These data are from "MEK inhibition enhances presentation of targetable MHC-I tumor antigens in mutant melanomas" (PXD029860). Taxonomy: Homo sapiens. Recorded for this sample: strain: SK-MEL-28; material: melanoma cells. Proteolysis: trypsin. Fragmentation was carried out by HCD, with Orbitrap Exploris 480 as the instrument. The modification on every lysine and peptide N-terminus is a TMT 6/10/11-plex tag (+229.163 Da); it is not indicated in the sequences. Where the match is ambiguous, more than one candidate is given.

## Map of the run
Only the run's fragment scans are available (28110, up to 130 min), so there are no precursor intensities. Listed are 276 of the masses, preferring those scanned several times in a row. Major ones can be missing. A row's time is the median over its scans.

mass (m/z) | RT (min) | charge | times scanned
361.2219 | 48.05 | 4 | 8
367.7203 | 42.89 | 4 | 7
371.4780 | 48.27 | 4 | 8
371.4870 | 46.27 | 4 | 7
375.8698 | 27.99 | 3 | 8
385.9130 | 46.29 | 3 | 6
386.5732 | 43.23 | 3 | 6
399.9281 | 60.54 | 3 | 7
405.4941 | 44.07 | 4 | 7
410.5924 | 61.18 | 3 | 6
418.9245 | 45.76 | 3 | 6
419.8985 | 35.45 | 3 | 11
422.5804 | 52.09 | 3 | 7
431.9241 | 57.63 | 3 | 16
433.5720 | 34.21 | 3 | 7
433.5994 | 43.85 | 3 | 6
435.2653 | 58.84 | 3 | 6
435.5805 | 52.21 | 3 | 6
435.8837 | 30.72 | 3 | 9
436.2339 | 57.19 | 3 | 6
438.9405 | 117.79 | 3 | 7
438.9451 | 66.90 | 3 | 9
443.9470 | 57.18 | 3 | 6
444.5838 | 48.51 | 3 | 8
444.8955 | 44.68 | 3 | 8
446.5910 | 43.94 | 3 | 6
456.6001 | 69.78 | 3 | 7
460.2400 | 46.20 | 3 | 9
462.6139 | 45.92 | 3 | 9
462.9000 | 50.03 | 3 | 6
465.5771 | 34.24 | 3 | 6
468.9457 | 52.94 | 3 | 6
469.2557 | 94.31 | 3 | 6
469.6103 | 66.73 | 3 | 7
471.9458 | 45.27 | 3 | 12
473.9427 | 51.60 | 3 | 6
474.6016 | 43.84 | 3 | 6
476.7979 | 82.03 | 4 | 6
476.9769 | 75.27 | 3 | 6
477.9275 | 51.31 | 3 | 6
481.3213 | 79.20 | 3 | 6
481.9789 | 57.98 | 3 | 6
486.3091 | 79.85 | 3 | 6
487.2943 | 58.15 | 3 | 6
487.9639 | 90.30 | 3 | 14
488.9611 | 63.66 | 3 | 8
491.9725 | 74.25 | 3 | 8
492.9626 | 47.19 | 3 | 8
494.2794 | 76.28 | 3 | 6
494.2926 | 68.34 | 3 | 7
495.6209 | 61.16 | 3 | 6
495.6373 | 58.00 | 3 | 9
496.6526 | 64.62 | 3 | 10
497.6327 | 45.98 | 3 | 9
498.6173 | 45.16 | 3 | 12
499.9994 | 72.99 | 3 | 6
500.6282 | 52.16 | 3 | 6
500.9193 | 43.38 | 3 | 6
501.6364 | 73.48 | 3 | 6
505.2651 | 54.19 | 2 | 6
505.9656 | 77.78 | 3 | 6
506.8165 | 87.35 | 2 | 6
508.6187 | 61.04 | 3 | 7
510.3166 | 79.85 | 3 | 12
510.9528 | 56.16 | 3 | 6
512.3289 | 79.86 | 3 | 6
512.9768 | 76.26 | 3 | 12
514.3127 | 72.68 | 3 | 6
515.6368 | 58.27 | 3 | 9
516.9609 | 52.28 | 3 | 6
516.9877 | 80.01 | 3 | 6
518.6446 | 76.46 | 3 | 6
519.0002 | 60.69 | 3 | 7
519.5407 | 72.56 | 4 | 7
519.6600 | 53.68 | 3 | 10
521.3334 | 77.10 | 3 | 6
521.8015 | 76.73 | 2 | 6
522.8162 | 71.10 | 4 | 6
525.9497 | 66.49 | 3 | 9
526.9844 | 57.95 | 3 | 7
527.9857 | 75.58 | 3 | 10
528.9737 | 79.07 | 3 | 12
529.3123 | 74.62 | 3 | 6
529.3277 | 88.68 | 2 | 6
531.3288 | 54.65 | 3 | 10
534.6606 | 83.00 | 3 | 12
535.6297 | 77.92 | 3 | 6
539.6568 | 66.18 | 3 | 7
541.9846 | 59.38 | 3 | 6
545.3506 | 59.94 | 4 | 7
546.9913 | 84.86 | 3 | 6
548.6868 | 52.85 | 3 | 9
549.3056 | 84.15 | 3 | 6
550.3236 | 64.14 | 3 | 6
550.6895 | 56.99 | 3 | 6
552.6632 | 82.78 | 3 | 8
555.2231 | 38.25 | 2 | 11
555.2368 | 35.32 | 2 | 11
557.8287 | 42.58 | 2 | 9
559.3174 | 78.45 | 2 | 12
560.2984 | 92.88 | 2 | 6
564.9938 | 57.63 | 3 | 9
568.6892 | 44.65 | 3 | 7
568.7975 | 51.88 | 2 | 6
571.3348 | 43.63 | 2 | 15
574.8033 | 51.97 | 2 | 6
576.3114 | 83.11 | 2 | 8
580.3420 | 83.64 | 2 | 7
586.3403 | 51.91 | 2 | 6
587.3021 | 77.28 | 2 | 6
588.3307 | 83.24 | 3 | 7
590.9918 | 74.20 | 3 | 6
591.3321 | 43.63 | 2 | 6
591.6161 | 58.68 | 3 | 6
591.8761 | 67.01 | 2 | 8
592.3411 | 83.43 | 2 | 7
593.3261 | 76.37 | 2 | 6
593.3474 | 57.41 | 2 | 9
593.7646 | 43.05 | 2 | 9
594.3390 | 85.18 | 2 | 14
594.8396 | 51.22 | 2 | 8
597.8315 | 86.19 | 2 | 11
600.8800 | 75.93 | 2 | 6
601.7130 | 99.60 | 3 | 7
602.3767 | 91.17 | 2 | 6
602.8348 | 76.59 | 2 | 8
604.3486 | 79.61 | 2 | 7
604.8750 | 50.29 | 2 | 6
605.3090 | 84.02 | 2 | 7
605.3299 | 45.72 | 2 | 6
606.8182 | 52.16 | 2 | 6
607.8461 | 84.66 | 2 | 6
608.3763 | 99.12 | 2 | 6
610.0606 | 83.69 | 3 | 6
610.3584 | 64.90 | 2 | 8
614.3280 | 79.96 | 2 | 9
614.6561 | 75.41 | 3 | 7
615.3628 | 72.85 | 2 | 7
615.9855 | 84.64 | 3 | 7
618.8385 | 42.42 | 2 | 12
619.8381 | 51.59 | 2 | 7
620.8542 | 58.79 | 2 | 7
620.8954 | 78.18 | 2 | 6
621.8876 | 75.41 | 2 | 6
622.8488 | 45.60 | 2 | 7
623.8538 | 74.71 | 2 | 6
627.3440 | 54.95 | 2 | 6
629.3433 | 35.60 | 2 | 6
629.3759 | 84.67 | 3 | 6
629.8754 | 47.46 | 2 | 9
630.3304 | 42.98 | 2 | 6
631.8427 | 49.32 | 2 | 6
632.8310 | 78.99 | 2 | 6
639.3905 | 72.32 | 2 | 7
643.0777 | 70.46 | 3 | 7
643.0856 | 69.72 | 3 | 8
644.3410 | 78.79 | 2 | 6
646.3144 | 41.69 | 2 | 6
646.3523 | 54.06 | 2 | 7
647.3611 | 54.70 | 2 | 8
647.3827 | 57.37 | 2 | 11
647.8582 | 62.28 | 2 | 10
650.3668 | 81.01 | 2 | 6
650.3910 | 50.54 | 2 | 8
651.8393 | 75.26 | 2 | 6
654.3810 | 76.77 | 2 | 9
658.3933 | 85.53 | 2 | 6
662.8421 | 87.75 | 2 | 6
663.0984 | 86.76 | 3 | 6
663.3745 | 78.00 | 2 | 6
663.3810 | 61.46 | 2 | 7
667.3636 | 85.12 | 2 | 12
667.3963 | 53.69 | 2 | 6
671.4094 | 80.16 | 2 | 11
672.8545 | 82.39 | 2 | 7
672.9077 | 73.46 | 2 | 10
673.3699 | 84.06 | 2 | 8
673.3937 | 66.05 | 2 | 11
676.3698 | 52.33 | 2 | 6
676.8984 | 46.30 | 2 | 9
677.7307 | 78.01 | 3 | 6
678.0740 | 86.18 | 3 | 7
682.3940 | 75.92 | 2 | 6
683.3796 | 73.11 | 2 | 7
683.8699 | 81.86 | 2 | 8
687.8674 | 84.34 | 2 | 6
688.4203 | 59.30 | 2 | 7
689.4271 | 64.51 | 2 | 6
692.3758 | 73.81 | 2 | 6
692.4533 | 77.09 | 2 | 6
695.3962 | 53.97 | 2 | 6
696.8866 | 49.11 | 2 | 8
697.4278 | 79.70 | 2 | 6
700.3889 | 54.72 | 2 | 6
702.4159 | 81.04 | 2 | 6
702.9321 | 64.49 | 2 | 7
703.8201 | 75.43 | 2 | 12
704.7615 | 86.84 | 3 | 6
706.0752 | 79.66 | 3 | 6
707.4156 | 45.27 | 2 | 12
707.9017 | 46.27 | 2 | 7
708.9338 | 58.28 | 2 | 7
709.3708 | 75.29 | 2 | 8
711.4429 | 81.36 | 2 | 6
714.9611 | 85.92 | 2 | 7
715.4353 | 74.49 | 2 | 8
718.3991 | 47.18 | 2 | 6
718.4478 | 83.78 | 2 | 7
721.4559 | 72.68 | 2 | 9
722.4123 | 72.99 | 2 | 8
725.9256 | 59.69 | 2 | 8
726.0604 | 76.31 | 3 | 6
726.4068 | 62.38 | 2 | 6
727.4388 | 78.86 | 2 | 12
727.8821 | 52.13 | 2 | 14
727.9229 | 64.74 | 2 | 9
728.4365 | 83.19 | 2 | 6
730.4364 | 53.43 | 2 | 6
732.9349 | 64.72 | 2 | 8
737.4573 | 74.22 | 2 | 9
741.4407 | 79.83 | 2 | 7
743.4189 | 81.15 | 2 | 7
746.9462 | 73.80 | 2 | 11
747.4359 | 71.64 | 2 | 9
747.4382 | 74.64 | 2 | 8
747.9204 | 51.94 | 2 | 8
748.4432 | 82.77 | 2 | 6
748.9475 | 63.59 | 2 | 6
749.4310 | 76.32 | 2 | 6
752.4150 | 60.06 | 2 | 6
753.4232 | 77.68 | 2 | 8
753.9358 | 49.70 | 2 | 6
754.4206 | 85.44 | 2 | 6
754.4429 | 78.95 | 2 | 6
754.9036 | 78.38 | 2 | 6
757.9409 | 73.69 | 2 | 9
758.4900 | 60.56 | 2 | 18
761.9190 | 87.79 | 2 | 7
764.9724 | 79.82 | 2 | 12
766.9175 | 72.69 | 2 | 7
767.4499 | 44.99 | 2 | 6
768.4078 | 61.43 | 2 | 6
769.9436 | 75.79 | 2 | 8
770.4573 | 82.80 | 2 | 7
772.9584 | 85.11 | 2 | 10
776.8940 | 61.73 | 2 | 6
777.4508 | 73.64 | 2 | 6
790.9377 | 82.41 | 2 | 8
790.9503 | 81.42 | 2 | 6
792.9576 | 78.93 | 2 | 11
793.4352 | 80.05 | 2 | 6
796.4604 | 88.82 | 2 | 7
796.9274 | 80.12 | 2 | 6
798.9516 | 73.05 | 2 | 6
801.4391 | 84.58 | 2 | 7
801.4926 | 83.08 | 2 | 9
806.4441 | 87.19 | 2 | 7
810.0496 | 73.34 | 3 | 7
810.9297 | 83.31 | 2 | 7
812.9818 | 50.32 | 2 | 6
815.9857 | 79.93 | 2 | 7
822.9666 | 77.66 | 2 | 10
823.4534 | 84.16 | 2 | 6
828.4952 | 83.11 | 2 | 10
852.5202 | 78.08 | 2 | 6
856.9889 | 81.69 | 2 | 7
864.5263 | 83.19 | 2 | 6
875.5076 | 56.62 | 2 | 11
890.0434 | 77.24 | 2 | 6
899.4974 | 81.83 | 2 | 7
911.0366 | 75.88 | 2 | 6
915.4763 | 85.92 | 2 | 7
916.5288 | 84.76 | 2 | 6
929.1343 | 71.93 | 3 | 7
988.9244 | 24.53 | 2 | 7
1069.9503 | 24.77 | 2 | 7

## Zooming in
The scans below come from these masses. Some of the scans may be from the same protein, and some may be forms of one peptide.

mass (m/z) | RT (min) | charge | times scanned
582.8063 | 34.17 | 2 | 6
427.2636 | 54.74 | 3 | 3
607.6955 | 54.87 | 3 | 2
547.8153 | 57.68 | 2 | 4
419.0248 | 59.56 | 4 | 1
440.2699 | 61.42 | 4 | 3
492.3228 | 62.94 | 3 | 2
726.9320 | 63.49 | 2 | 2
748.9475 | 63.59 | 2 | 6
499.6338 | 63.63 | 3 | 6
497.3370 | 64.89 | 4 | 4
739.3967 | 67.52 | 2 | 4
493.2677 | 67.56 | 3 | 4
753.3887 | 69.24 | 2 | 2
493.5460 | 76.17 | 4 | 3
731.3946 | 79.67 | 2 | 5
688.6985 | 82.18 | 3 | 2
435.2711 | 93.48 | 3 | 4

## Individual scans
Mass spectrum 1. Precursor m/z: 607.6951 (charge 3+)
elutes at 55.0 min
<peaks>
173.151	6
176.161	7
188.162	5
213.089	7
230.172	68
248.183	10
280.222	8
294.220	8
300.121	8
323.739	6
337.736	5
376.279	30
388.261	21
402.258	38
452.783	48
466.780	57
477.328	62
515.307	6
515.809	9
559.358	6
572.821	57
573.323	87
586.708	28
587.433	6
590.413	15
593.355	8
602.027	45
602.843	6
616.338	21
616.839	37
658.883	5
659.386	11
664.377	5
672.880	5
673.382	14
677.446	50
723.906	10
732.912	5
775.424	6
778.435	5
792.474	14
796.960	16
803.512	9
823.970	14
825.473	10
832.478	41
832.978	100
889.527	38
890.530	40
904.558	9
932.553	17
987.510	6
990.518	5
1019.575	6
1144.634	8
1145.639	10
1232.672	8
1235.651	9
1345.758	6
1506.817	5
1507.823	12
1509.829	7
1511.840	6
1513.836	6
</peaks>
Putative peptide: KSEEPDSITK, probability 99%
Assignments: 376.279 y1+ | 477.328 y2+ | 590.413 y3+ | 677.446 y4+ | 792.474 y5+ | 889.527 y6+ | 587.433 b1+ | 294.220 b1++ | 337.736 b2++ | 803.512 b3+ | 402.258 b3++ | 932.553 b4+ | 466.780 b4++ | 515.307 b5++ | 1144.634 b6+ | 572.821 b6++ | 616.338 b7++ | 672.880 b8++ | 904.558 a4+ | 300.121 int. PDS | 230.172 tag ion | 890.530 y6+ iso1 | 1145.639 b6+ iso1

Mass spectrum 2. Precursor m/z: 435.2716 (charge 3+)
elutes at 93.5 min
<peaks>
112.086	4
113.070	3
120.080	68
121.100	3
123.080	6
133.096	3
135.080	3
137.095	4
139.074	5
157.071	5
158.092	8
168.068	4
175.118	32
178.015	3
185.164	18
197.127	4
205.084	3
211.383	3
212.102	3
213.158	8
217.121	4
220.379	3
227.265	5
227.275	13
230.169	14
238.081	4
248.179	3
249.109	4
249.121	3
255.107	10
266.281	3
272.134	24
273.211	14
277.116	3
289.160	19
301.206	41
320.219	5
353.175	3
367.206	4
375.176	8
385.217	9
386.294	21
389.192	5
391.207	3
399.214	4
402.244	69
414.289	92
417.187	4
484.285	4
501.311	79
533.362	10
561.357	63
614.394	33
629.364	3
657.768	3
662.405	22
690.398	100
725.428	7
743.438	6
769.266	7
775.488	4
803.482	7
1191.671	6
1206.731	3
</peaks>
Putative peptide: AIFEIVLNR, probability 99%
Assignments: 175.118 y1+ | 289.160 y2+ | 402.244 y3+ | 501.311 y4+ | 614.394 y5+ | 743.438 y6+ | 301.206 b1+ | 414.289 b2+ | 561.357 b3+ | 690.398 b4+ | 803.482 b5+ | 158.092 y1-NH3+ | 272.134 y2-NH3+ | 385.217 y3-NH3+ | 484.285 y4-NH3+ | 725.428 y6-H2O+ | 273.211 a1+ | 386.294 a2+ | 533.362 a3+ | 662.405 a4+ | 775.488 a5+ | 185.164 int. IV-CO | 213.158 int. IV | 249.121 int. FE-CO | 277.116 int. FE | 112.086 imm. R-NH3 | 120.080 imm. F | 230.169 tag ion

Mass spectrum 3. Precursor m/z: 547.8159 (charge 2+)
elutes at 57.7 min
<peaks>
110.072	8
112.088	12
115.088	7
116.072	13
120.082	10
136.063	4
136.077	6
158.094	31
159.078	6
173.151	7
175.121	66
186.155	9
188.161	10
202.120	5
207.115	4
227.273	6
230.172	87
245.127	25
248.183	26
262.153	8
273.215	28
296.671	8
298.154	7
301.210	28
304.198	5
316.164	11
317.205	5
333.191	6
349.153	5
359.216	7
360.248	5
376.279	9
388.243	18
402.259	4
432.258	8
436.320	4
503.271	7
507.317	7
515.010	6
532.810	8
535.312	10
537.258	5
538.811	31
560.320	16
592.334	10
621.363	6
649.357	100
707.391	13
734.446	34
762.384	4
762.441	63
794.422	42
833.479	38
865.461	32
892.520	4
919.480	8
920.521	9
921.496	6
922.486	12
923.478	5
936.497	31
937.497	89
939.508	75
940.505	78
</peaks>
Putative peptide: ASFGGLASR, probability 99%
Assignments: 175.121 y1+ | 262.153 y2+ | 333.191 y3+ | 560.320 y6+ | 707.391 y7+ | 794.422 y8+ | 301.210 b1+ | 388.243 b2+ | 535.312 b3+ | 592.334 b4+ | 649.357 b5+ | 762.441 b6+ | 833.479 b7+ | 158.094 y1-NH3+ | 245.127 y2-NH3+ | 316.164 y3-NH3+ | 273.215 a1+ | 360.248 a2+ | 507.317 a3+ | 621.363 a5+ | 734.446 a6+ | 538.811 parent-H2O++ | 159.078 int. AS | 349.153 int. SFGG | 112.088 imm. R-NH3 | 120.082 imm. F | 230.172 tag ion

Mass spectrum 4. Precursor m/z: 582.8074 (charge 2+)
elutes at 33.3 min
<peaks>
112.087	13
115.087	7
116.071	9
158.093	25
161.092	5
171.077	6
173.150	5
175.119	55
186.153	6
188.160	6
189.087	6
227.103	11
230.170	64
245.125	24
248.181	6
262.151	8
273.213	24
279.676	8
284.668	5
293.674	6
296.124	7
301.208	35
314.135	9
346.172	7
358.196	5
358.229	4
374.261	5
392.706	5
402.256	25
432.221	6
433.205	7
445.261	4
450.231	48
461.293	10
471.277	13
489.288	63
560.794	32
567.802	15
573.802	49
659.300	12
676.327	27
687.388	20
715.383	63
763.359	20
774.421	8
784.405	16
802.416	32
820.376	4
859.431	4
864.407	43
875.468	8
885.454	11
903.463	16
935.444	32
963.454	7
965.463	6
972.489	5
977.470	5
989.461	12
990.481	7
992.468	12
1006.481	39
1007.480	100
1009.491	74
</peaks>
Putative peptide: ATSPESTSR, probability 99%
Assignments: 175.119 y1+ | 262.151 y2+ | 450.231 y4+ | 676.327 y6+ | 763.359 y7+ | 864.407 y8+ | 301.208 b1+ | 402.256 b2+ | 489.288 b3+ | 715.383 b5+ | 802.416 b6+ | 903.463 b7+ | 158.093 y1-NH3+ | 245.125 y2-NH3+ | 346.172 y3-NH3+ | 432.221 y4-H2O+ | 433.205 y4-NH3+ | 659.300 y6-NH3+ | 471.277 b3-H2O+ | 784.405 b6-H2O+ | 885.454 b7-H2O+ | 972.489 b8-H2O+ | 273.213 a1+ | 374.261 a2+ | 461.293 a3+ | 687.388 a5+ | 774.421 a6+ | 875.468 a7+ | 573.802 parent-H2O++ | 161.092 int. TS-CO | 171.077 int. TS-H2O | 189.087 int. TS | 227.103 int. PE | 296.124 int. SPE-H2O | 314.135 int. SPE | 112.087 imm. R-NH3 | 230.170 tag ion

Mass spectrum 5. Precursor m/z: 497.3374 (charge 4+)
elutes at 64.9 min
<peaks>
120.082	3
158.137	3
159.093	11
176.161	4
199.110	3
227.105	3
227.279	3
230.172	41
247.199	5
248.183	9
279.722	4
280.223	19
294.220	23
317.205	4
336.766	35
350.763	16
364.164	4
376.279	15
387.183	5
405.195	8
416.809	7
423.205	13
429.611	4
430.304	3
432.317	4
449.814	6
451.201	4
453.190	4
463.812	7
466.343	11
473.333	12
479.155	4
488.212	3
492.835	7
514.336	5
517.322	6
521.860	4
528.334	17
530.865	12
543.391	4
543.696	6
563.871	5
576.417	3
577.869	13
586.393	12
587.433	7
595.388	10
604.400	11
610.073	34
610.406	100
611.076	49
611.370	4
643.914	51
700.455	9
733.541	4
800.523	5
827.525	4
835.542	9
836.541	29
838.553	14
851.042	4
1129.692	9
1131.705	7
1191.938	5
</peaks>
Putative peptide: KLPEEVVKK, probability 99%
Assignments: 376.279 y1+ | 733.541 y2+ | 416.809 y3++ | 466.343 y4++ | 530.865 y5++ | 595.388 y6++ | 643.914 y7++ | 429.611 y7+++ | 700.455 y8++ | 587.433 b1+ | 294.220 b1++ | 350.763 b2++ | 463.812 b4++ | 528.334 b5++ | 577.869 b6++ | 521.860 y5-H2O++ | 492.835 parent-H2O++++ | 230.172 tag ion

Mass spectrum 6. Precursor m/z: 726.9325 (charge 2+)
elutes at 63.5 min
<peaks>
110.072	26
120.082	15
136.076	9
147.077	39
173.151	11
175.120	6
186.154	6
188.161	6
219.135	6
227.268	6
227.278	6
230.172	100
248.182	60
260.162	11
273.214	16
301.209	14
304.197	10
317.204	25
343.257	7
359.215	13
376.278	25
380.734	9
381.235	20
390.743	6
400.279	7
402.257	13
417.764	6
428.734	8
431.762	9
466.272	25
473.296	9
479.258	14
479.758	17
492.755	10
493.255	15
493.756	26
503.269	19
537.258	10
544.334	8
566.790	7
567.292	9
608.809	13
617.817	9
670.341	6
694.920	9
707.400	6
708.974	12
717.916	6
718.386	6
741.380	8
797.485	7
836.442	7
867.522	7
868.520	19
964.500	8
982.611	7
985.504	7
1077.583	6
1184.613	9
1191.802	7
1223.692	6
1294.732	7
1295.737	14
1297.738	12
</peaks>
Putative peptide: ATAAYEQLK, probability 90%
Assignments: 376.278 y1+ | 301.209 b1+ | 402.257 b2+ | 473.296 b3+ | 544.334 b4+ | 707.400 b5+ | 836.442 b6+ | 964.500 b7+ | 1077.583 b8+ | 273.214 a1+ | 136.076 imm. Y | 230.172 tag ion

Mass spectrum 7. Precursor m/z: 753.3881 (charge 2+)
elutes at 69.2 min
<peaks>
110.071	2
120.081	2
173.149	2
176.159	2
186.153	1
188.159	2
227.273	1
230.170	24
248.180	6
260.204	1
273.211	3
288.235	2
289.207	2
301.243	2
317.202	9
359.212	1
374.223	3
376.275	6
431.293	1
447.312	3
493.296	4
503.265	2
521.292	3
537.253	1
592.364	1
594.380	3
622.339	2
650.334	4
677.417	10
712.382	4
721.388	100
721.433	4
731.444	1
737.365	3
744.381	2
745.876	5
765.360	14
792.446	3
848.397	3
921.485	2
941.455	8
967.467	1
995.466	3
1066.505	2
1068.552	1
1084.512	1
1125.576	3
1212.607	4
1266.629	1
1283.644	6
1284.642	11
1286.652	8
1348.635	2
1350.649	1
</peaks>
Putative peptide: SGFEDM(ox)FAK, probability 99%
Assignments: 376.275 y1+ | 447.312 y2+ | 594.380 y3+ | 317.202 b1+ | 374.223 b2+ | 521.292 b3+ | 650.334 b4+ | 765.360 b5+ | 677.417 y4-CH4SO+ | 792.446 y5-CH4SO+ | 921.485 y6-CH4SO+ | 967.467 y6-H2O+ | 1068.552 y7-CH4SO+ | 1125.576 y8-CH4SO+ | 848.397 b6-CH4SO+ | 995.466 b7-CH4SO+ | 1066.505 b8-CH4SO+ | 289.207 a1+ | 493.296 a3+ | 622.339 a4+ | 737.365 a5+ | 721.388 parent-CH4SO++ | 744.381 parent-H2O++ | 120.081 imm. F | 230.170 tag ion

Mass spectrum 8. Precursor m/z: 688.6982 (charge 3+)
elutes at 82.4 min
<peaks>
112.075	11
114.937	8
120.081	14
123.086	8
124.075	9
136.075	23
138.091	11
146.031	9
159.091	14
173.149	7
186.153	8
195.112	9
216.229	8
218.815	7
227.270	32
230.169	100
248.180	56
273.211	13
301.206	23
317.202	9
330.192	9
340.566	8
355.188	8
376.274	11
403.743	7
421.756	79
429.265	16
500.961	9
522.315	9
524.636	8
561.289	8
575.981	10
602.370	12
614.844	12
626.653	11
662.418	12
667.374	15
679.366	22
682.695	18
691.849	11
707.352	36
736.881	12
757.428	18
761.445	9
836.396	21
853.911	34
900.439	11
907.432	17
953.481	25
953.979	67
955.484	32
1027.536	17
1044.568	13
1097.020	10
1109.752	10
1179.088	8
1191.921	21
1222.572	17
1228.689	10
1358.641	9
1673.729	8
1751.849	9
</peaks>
Putative peptide: AQYDEAISDYFRK, probability 99%
Assignments: 376.274 y1+ | 421.756 y4++ | 1044.568 y6+ | 1228.689 y8+ | 614.844 y8++ | 679.366 y9++ | 736.881 y10++ | 301.206 b1+ | 429.265 b2+ | 707.352 b4+ | 836.396 b5+ | 907.432 b6+ | 1222.572 b9+ | 662.418 y3-NH3+ | 1027.536 y6-NH3+ | 273.211 a1+ | 682.695 parent-H2O+++ | 120.081 imm. F | 136.075 imm. Y | 230.169 tag ion

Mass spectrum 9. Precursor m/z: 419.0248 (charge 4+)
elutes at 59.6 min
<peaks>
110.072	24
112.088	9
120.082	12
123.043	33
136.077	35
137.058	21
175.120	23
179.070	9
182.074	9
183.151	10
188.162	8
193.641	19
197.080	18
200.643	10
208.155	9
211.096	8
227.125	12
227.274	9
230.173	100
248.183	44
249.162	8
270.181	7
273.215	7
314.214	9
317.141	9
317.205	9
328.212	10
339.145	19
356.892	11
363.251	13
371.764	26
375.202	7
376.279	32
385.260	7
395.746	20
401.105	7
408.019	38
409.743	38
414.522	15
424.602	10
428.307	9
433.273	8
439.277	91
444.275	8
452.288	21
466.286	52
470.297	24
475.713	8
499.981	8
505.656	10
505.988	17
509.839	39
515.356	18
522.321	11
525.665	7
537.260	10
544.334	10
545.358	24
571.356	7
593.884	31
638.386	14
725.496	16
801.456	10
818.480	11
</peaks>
Putative peptide: RTPAYIPIRK, probability 99%
Assignments: 376.279 y1+ | 371.764 y4++ | 428.307 y5++ | 509.839 y6++ | 545.358 y7++ | 593.884 y8++ | 193.641 b1++ | 328.212 b4++ | 818.480 b5+ | 409.743 b5++ | 466.286 b6++ | 571.356 b8++ | 433.273 b9+++ | 515.356 y2-NH3+ | 725.496 y4-NH3+ | 363.251 y4-NH3++ | 470.297 b2-NH3+ | 638.386 b4-NH3+ | 801.456 b5-NH3+ | 414.522 parent-H2O++++ | 112.088 imm. R-NH3 | 136.077 imm. Y | 230.173 tag ion

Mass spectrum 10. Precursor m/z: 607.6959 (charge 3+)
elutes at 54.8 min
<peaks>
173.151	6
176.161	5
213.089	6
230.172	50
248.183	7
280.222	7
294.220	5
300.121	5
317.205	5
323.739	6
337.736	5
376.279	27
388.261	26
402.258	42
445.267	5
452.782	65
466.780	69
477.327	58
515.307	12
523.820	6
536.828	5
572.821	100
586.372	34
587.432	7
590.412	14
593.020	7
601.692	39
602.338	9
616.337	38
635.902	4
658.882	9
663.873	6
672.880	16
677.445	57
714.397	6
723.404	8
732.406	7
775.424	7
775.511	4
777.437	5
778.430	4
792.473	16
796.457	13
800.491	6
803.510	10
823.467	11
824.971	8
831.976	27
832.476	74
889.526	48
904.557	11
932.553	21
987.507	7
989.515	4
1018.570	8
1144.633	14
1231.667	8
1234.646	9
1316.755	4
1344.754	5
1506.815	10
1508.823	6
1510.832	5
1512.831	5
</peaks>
The same precursor as scan 1 and at about the same time. The peaks in common include that scan's b7++, b8++, y1+, y2+, y3+, y4+, y5+ and y6+.
Putative peptide: KSEEPDSITK, probability 99%
Assignments: 376.279 y1+ | 477.327 y2+ | 590.412 y3+ | 677.445 y4+ | 792.473 y5+ | 889.526 y6+ | 445.267 y6++ | 1018.570 y7+ | 1234.646 y9+ | 587.432 b1+ | 294.220 b1++ | 337.736 b2++ | 803.510 b3+ | 402.258 b3++ | 932.553 b4+ | 466.780 b4++ | 515.307 b5++ | 1144.633 b6+ | 572.821 b6++ | 1231.667 b7+ | 616.337 b7++ | 1344.754 b8+ | 672.880 b8++ | 723.404 b9++ | 663.873 b8-H2O++ | 714.397 b9-H2O++ | 775.511 a3+ | 904.557 a4+ | 1316.755 a8+ | 601.692 parent-H2O+++ | 213.089 int. PD | 300.121 int. PDS | 230.172 tag ion

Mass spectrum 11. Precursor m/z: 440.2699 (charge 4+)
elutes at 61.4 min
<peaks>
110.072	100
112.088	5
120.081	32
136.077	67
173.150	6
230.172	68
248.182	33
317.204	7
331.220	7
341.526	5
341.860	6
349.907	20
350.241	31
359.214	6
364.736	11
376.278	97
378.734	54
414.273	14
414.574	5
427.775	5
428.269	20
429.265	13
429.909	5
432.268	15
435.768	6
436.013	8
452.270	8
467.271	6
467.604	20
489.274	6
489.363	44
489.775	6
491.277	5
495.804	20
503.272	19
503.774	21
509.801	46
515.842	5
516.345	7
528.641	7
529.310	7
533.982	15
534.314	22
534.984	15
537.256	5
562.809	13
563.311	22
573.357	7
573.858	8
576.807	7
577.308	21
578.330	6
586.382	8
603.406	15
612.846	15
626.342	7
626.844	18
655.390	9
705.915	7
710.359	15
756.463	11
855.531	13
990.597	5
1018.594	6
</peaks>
Putative peptide: RIGAEVYHNLK, probability 99%
Assignments: 376.278 y1+ | 489.363 y2+ | 603.406 y3+ | 452.270 y5++ | 756.463 b5+ | 378.734 b5++ | 855.531 b6+ | 428.269 b6++ | 1018.594 b7+ | 509.801 b7++ | 578.330 b8++ | 586.382 y3-NH3+ | 626.342 b9-H2O++ | 626.844 b9-NH3++ | 990.597 a7+ | 435.768 parent-H2O++++ | 436.013 parent-NH3++++ | 110.072 imm. H | 112.088 imm. R-NH3 | 136.077 imm. Y | 230.172 tag ion

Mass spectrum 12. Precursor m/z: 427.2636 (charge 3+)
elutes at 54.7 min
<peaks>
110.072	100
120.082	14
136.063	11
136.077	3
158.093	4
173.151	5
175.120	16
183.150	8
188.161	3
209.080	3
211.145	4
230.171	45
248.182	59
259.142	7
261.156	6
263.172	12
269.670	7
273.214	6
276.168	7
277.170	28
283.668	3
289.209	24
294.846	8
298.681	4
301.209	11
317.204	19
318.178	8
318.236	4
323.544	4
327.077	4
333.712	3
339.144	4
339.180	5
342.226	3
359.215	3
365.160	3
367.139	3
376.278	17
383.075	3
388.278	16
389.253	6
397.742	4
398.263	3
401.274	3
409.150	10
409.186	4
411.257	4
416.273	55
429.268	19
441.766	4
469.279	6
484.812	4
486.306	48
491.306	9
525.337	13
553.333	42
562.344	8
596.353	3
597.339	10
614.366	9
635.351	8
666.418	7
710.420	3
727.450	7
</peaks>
Putative peptide: SVHLQPITR, probability 99%
Assignments: 175.120 y1+ | 276.168 y2+ | 389.253 y3+ | 486.306 y4+ | 614.366 y5+ | 727.450 y6+ | 317.204 b1+ | 416.273 b2+ | 553.333 b3+ | 277.170 b3++ | 666.418 b4+ | 333.712 b4++ | 397.742 b5++ | 158.093 y1-NH3+ | 259.142 y2-NH3+ | 469.279 y4-NH3+ | 596.353 y5-H2O+ | 597.339 y5-NH3+ | 298.681 y5-H2O++ | 710.420 y6-NH3+ | 398.263 b2-H2O+ | 289.209 a1+ | 388.278 a2+ | 525.337 a3+ | 183.150 int. PI-CO | 211.145 int. PI | 110.072 imm. H | 230.171 tag ion

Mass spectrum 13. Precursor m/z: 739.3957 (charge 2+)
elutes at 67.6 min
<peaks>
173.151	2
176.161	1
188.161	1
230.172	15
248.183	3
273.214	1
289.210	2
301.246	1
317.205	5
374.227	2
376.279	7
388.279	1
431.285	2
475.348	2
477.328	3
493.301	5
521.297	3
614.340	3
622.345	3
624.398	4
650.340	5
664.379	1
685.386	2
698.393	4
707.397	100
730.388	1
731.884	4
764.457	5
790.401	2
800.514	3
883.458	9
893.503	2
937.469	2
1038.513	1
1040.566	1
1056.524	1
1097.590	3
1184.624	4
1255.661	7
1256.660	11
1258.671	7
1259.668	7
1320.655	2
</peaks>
Putative peptide: SGFEGM(ox)FTK, probability 90%
Assignments: 376.279 y1+ | 477.328 y2+ | 624.398 y3+ | 317.205 b1+ | 374.227 b2+ | 521.297 b3+ | 650.340 b4+ | 764.457 y5-CH4SO+ | 893.503 y6-CH4SO+ | 1040.566 y7-CH4SO+ | 1097.590 y8-CH4SO+ | 790.401 b6-CH4SO+ | 937.469 b7-CH4SO+ | 1038.513 b8-CH4SO+ | 289.210 a1+ | 493.301 a3+ | 622.345 a4+ | 707.397 parent-CH4SO++ | 730.388 parent-H2O++ | 230.172 tag ion

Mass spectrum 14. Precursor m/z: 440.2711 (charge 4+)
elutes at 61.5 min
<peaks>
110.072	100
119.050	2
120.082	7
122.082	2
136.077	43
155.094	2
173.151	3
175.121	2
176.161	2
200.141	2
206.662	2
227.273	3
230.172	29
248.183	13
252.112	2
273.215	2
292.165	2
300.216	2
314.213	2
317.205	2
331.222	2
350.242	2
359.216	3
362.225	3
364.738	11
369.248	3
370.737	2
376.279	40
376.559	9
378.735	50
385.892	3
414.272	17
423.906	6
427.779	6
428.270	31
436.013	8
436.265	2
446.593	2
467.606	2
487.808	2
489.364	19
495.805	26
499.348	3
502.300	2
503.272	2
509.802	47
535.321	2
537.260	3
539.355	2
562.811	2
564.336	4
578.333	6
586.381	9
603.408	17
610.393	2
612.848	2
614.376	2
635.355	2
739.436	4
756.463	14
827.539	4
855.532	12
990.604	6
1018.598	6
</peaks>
The same precursor as scan 11 and at about the same time. Recurring here: that scan's b6+, b6++, b7+, b7++, b8++, y1+, y2+ and y3+.
Putative peptide: RIGAEVYHNLK, probability 99%
Assignments: 376.279 y1+ | 489.364 y2+ | 603.408 y3+ | 370.737 y4++ | 314.213 b4++ | 756.463 b5+ | 378.735 b5++ | 855.532 b6+ | 428.270 b6++ | 1018.598 b7+ | 509.802 b7++ | 578.333 b8++ | 385.892 b8+++ | 635.355 b9++ | 423.906 b9+++ | 586.381 y3-NH3+ | 362.225 y4-NH3++ | 539.355 b3-NH3+ | 610.393 b4-NH3+ | 739.436 b5-NH3+ | 827.539 a6+ | 990.604 a7+ | 436.013 parent-NH3++++ | 252.112 int. HN | 110.072 imm. H | 136.077 imm. Y | 230.172 tag ion | 436.265 parent-NH3++++ iso1

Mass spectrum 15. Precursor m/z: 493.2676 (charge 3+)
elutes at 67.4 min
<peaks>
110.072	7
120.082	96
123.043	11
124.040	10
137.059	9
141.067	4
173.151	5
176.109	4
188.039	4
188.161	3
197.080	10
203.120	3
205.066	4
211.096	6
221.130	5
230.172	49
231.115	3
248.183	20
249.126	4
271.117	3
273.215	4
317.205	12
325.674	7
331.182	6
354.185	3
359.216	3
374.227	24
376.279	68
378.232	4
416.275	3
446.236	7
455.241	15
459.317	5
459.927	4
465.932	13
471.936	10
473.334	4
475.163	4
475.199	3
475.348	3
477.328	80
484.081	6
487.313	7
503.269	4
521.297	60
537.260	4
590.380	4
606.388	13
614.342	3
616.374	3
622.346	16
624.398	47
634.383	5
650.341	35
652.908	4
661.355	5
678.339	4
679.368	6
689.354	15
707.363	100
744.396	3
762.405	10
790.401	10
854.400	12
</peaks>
Same neutral mass as scan 13, at another charge and at about the same time. Recurring here: that scan's b1+, b2+, b3+, b4+, y1+, y2+ and y3+.
Putative peptide: SGFEGM(ox)FTK, probability 99%
Assignments: 376.279 y1+ | 477.328 y2+ | 624.398 y3+ | 317.205 b1+ | 374.227 b2+ | 521.297 b3+ | 650.341 b4+ | 707.363 b5+ | 854.400 b6+ | 459.317 y2-H2O+ | 606.388 y3-H2O+ | 689.354 b5-H2O+ | 790.401 b6-CH4SO+ | 622.346 a4+ | 679.368 a5+ | 471.936 parent-CH4SO+++ | 205.066 int. GM(ox) | 221.130 int. FT-CO | 231.115 int. FT-H2O | 249.126 int. FT | 120.082 imm. F | 230.172 tag ion

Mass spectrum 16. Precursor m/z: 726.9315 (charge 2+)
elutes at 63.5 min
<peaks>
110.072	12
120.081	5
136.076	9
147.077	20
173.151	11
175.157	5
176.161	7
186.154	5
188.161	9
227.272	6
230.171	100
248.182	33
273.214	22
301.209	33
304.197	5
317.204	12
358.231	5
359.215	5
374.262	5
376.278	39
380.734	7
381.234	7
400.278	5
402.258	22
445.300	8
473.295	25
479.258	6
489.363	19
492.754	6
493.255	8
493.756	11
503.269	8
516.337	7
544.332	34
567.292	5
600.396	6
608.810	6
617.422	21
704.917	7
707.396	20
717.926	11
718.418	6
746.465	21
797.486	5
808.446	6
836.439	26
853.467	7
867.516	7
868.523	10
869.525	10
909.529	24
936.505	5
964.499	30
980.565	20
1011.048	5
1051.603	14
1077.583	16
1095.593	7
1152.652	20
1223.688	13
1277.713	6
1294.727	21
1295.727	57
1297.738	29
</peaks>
The same precursor as scan 6 and at about the same time. The peaks in common include that scan's b2+, b3+, b4+, b5+, b6+, b7+, b8+ and y1+.
Putative peptide: ATAAYEQLK, probability 99%
Assignments: 376.278 y1+ | 489.363 y2+ | 617.422 y3+ | 746.465 y4+ | 909.529 y5+ | 980.565 y6+ | 1051.603 y7+ | 1152.652 y8+ | 301.209 b1+ | 402.258 b2+ | 473.295 b3+ | 544.332 b4+ | 707.396 b5+ | 836.439 b6+ | 964.499 b7+ | 1077.583 b8+ | 600.396 y3-NH3+ | 273.214 a1+ | 374.262 a2+ | 445.300 a3+ | 516.337 a4+ | 808.446 a6+ | 936.505 a7+ | 717.926 parent-H2O++ | 718.418 parent-NH3++ | 136.076 imm. Y | 230.171 tag ion

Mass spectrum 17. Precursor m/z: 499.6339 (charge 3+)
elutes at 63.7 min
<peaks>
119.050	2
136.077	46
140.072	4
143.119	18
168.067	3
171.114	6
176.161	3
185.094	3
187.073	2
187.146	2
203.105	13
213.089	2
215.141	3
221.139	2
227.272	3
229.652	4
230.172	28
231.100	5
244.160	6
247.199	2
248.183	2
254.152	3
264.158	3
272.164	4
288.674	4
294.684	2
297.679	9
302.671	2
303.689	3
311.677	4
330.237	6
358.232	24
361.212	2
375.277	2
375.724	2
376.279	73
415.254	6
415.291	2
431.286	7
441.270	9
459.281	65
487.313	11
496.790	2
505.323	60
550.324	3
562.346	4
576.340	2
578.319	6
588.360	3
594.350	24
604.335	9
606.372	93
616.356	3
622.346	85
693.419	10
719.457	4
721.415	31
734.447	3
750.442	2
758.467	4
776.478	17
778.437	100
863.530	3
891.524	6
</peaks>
Putative peptide: QTYVGITEK, probability 99%
Assignments: 376.279 y1+ | 505.323 y2+ | 606.372 y3+ | 303.689 y3++ | 719.457 y4+ | 776.478 y5+ | 358.232 b1+ | 459.281 b2+ | 622.346 b3+ | 721.415 b4+ | 778.437 b5+ | 891.524 b6+ | 487.313 y2-H2O+ | 244.160 y2-H2O++ | 588.360 y3-H2O+ | 294.684 y3-H2O++ | 758.467 y5-H2O+ | 441.270 b2-H2O+ | 604.335 b3-H2O+ | 330.237 a1+ | 431.286 a2+ | 594.350 a3+ | 693.419 a4+ | 750.442 a5+ | 863.530 a6+ | 143.119 int. GI-CO | 171.114 int. GI | 187.146 int. IT-CO | 203.105 int. TE-CO | 213.089 int. TE-H2O | 215.141 int. IT | 231.100 int. TE | 254.152 int. GIT-H2O | 272.164 int. GIT | 136.077 imm. Y | 230.172 tag ion

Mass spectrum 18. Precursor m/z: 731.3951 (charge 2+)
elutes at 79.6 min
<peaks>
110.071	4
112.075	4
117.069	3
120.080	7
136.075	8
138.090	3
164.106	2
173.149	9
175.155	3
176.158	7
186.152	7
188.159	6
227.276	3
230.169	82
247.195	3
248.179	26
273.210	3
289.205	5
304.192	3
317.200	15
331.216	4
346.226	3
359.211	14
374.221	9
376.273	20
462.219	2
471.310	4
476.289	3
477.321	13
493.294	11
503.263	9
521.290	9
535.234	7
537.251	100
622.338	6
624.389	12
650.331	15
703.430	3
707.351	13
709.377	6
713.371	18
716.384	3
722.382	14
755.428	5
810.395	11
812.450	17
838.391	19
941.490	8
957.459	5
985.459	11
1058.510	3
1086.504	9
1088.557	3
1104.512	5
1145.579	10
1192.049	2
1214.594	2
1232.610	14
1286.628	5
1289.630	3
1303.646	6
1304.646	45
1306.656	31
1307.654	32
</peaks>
Relative to scan 13, this peptide measures about 16.00 Da lighter. Shared peaks include scan 13's b1+, b2+, b3+, b4+, y1+, y2+ and y3+.
Putative peptide: SGFEGMFTK, probability 99%
Assignments: 376.273 y1+ | 477.321 y2+ | 624.389 y3+ | 755.428 y4+ | 812.450 y5+ | 941.490 y6+ | 1088.557 y7+ | 1145.579 y8+ | 317.200 b1+ | 374.221 b2+ | 521.290 b3+ | 650.331 b4+ | 707.351 b5+ | 838.391 b6+ | 985.459 b7+ | 1086.504 b8+ | 289.205 a1+ | 346.226 a2+ | 493.294 a3+ | 622.338 a4+ | 810.395 a6+ | 957.459 a7+ | 1058.510 a8+ | 722.382 parent-H2O++ | 120.080 imm. F | 230.169 tag ion

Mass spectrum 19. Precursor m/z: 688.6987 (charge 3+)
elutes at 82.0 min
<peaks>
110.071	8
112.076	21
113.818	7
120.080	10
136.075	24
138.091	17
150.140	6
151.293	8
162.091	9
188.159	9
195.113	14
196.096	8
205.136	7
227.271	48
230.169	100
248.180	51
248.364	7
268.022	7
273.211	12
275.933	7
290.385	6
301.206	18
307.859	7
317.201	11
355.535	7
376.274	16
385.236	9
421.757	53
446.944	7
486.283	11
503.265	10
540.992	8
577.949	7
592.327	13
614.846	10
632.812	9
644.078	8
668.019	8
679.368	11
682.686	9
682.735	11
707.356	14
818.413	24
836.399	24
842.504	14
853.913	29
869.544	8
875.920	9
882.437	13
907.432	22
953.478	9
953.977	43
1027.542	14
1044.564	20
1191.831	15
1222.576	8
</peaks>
The same precursor as scan 8 and at about the same time. The peaks in common include scan 8's b5+, b6+, b9+, y1+, y4++, y6+, y8++ and y9++.
Putative peptide: AQYDEAISDYFRK, probability 99%
Assignments: 376.274 y1+ | 842.504 y4+ | 421.757 y4++ | 1044.564 y6+ | 614.846 y8++ | 679.368 y9++ | 818.413 y11++ | 882.437 y12++ | 301.206 b1+ | 592.327 b3+ | 707.356 b4+ | 836.399 b5+ | 907.432 b6+ | 1222.576 b9+ | 1027.542 y6-NH3+ | 273.211 a1+ | 682.686 parent-H2O+++ | 120.080 imm. F | 136.075 imm. Y | 230.169 tag ion

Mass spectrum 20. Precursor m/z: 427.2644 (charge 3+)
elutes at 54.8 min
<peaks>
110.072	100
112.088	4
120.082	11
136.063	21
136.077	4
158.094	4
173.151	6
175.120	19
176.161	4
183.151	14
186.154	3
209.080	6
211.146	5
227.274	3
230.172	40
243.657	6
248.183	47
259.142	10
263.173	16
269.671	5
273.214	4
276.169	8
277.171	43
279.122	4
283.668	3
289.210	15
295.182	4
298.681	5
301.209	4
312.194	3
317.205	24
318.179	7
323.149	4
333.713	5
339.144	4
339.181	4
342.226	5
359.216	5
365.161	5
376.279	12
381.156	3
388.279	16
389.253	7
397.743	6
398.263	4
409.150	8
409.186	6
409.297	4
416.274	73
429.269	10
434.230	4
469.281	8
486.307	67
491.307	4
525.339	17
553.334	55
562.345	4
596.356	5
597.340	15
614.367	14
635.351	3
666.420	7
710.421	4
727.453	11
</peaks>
The same precursor as scan 12 and at about the same time. The peaks in common include that scan's b4++, b5++, y1+, y2+, y3+, y4+, y5+ and y6+.
Putative peptide: SVHLQPITR, probability 99%
Assignments: 175.120 y1+ | 276.169 y2+ | 389.253 y3+ | 486.307 y4+ | 243.657 y4++ | 614.367 y5+ | 727.453 y6+ | 317.205 b1+ | 416.274 b2+ | 553.334 b3+ | 277.171 b3++ | 666.420 b4+ | 333.713 b4++ | 397.743 b5++ | 158.094 y1-NH3+ | 259.142 y2-NH3+ | 469.281 y4-NH3+ | 596.356 y5-H2O+ | 597.340 y5-NH3+ | 298.681 y5-H2O++ | 710.421 y6-NH3+ | 398.263 b2-H2O+ | 289.210 a1+ | 388.279 a2+ | 525.339 a3+ | 183.151 int. PI-CO | 211.146 int. PI | 312.194 int. PIT | 110.072 imm. H | 112.088 imm. R-NH3 | 230.172 tag ion

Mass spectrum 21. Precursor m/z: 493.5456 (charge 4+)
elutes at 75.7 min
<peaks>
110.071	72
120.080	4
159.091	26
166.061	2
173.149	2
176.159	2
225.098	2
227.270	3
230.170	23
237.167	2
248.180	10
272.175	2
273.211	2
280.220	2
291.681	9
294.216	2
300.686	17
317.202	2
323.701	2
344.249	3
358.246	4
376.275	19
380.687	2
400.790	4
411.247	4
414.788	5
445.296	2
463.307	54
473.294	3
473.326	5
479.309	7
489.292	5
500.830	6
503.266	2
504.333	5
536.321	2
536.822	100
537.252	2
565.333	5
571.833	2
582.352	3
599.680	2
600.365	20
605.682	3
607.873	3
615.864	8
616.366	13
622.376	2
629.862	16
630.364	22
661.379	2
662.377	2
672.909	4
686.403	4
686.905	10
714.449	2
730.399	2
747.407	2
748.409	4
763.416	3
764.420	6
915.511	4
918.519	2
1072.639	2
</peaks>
Putative peptide: KQLEDWLHSK, probability 99%
Assignments: 376.275 y1+ | 463.307 y2+ | 600.365 y3+ | 300.686 y3++ | 294.216 b1++ | 358.246 b2++ | 414.788 b3++ | 479.309 b4++ | 1072.639 b5+ | 536.822 b5++ | 629.862 b6++ | 686.403 b7++ | 445.296 y2-H2O+ | 582.352 y3-H2O+ | 291.681 y3-H2O++ | 489.292 parent-NH3++++ | 225.098 int. HS | 110.071 imm. H | 159.091 imm. W | 230.170 tag ion | 630.364 b6++ iso1

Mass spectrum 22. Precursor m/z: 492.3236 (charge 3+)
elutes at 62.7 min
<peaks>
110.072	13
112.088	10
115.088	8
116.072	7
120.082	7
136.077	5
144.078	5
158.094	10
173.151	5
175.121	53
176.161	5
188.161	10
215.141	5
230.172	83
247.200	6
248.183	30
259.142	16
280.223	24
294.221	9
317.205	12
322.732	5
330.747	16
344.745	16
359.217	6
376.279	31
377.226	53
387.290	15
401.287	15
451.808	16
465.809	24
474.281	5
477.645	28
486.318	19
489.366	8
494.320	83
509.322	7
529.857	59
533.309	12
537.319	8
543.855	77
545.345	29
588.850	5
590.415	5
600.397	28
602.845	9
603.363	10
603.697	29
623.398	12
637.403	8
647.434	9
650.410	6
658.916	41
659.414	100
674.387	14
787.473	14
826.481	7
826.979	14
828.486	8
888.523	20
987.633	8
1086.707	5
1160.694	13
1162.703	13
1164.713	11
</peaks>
Putative peptide: KTLEGVITR, probability 99%
Assignments: 175.121 y1+ | 545.345 y5+ | 674.387 y6+ | 787.473 y7+ | 888.523 y8+ | 294.221 b1++ | 344.745 b2++ | 401.287 b3++ | 465.809 b4++ | 987.633 b5+ | 494.320 b5++ | 1086.707 b6+ | 543.855 b6++ | 600.397 b7++ | 158.094 y1-NH3+ | 259.142 y2-NH3+ | 486.318 parent-H2O+++ | 112.088 imm. R-NH3 | 230.172 tag ion

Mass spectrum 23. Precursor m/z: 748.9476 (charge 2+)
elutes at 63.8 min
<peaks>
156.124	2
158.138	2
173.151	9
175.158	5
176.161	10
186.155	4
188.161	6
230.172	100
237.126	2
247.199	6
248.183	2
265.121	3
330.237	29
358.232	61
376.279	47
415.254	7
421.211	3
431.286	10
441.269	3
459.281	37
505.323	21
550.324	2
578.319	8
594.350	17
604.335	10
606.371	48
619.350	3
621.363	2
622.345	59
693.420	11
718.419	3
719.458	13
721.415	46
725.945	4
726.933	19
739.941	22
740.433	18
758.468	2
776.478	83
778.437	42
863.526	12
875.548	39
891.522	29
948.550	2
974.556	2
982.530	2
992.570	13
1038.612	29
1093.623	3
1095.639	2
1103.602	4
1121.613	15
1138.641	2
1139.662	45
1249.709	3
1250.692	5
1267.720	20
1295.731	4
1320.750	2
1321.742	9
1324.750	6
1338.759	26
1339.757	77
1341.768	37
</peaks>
The same neutral mass as scan 17, at another charge and at about the same time. The peaks in common include that scan's b4+, b5+, b6+, y1+, y2+, y3+, y4+ and y5+.
Putative peptide: QTYVGITEK, probability 99%
Assignments: 376.279 y1+ | 505.323 y2+ | 606.371 y3+ | 719.458 y4+ | 776.478 y5+ | 875.548 y6+ | 1038.612 y7+ | 1139.662 y8+ | 358.232 b1+ | 459.281 b2+ | 622.345 b3+ | 721.415 b4+ | 778.437 b5+ | 891.522 b6+ | 992.570 b7+ | 1121.613 b8+ | 758.468 y5-H2O+ | 441.269 b2-H2O+ | 604.335 b3-H2O+ | 974.556 b7-H2O+ | 1103.602 b8-H2O+ | 330.237 a1+ | 431.286 a2+ | 594.350 a3+ | 693.420 a4+ | 863.526 a6+ | 1093.623 a8+ | 739.941 parent-H2O++ | 740.433 parent-NH3++ | 237.126 int. TY-CO | 265.121 int. TY | 421.211 int. TYVG | 230.172 tag ion

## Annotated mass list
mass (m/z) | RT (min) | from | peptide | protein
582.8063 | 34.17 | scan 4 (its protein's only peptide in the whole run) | ATSPESTSR | FNBP4 (rests on one peptide)
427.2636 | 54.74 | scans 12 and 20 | SVHLQPITR | SNRNP200
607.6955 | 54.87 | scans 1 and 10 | KSEEPDSITK | RANBP2
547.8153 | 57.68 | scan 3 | ASFGGLASR | GSS
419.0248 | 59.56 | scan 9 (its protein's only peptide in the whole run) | RTPAYIPIRK | COLGALT1 (rests on one peptide)
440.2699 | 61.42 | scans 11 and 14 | RIGAEVYHNLK | ENO1
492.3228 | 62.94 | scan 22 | KTLEGVITR | RAD50
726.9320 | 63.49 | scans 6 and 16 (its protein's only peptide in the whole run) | ATAAYEQLK | SACM1L (rests on one peptide)
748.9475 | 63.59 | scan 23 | QTYVGITEK | SNRNP200
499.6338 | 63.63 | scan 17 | QTYVGITEK | SNRNP200
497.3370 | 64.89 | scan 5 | KLPEEVVKK | SNRNP200
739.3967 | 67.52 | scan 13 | SGFEGM(ox)FTK | RANBP2
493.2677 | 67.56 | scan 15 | SGFEGM(ox)FTK | RANBP2
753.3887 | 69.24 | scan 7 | SGFEDM(ox)FAK | RANBP2
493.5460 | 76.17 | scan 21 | KQLEDWLHSK | RAD50
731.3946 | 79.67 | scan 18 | SGFEGMFTK | RANBP2
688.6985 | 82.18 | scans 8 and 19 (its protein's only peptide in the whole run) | AQYDEAISDYFRK | ATIC (rests on one peptide)
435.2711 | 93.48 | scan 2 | AIFEIVLNR | SNRNP200

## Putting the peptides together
- Scans 1, 7, 10, 13, 15 and 18: 3 peptides of E3 SUMO-protein ligase RanBP2 (RANBP2, P49792). These scans cover residues 1534-1542, 1597-1605 and 2792-2801 of its 3224 residues.
- Scans 2, 5, 12, 17, 20 and 23: 4 peptides of U5 small nuclear ribonucleoprotein 200 kDa helicase (SNRNP200, O75643). These scans cover residues 687-695, 1094-1102, 1134-1142 and 1187-1195 of its 2136 residues.
- Scans 21 and 22: 2 peptides of DNA repair protein RAD50 (RAD50, Q92878). These scans cover residues 112-120 and 574-583 of its 1312 residues.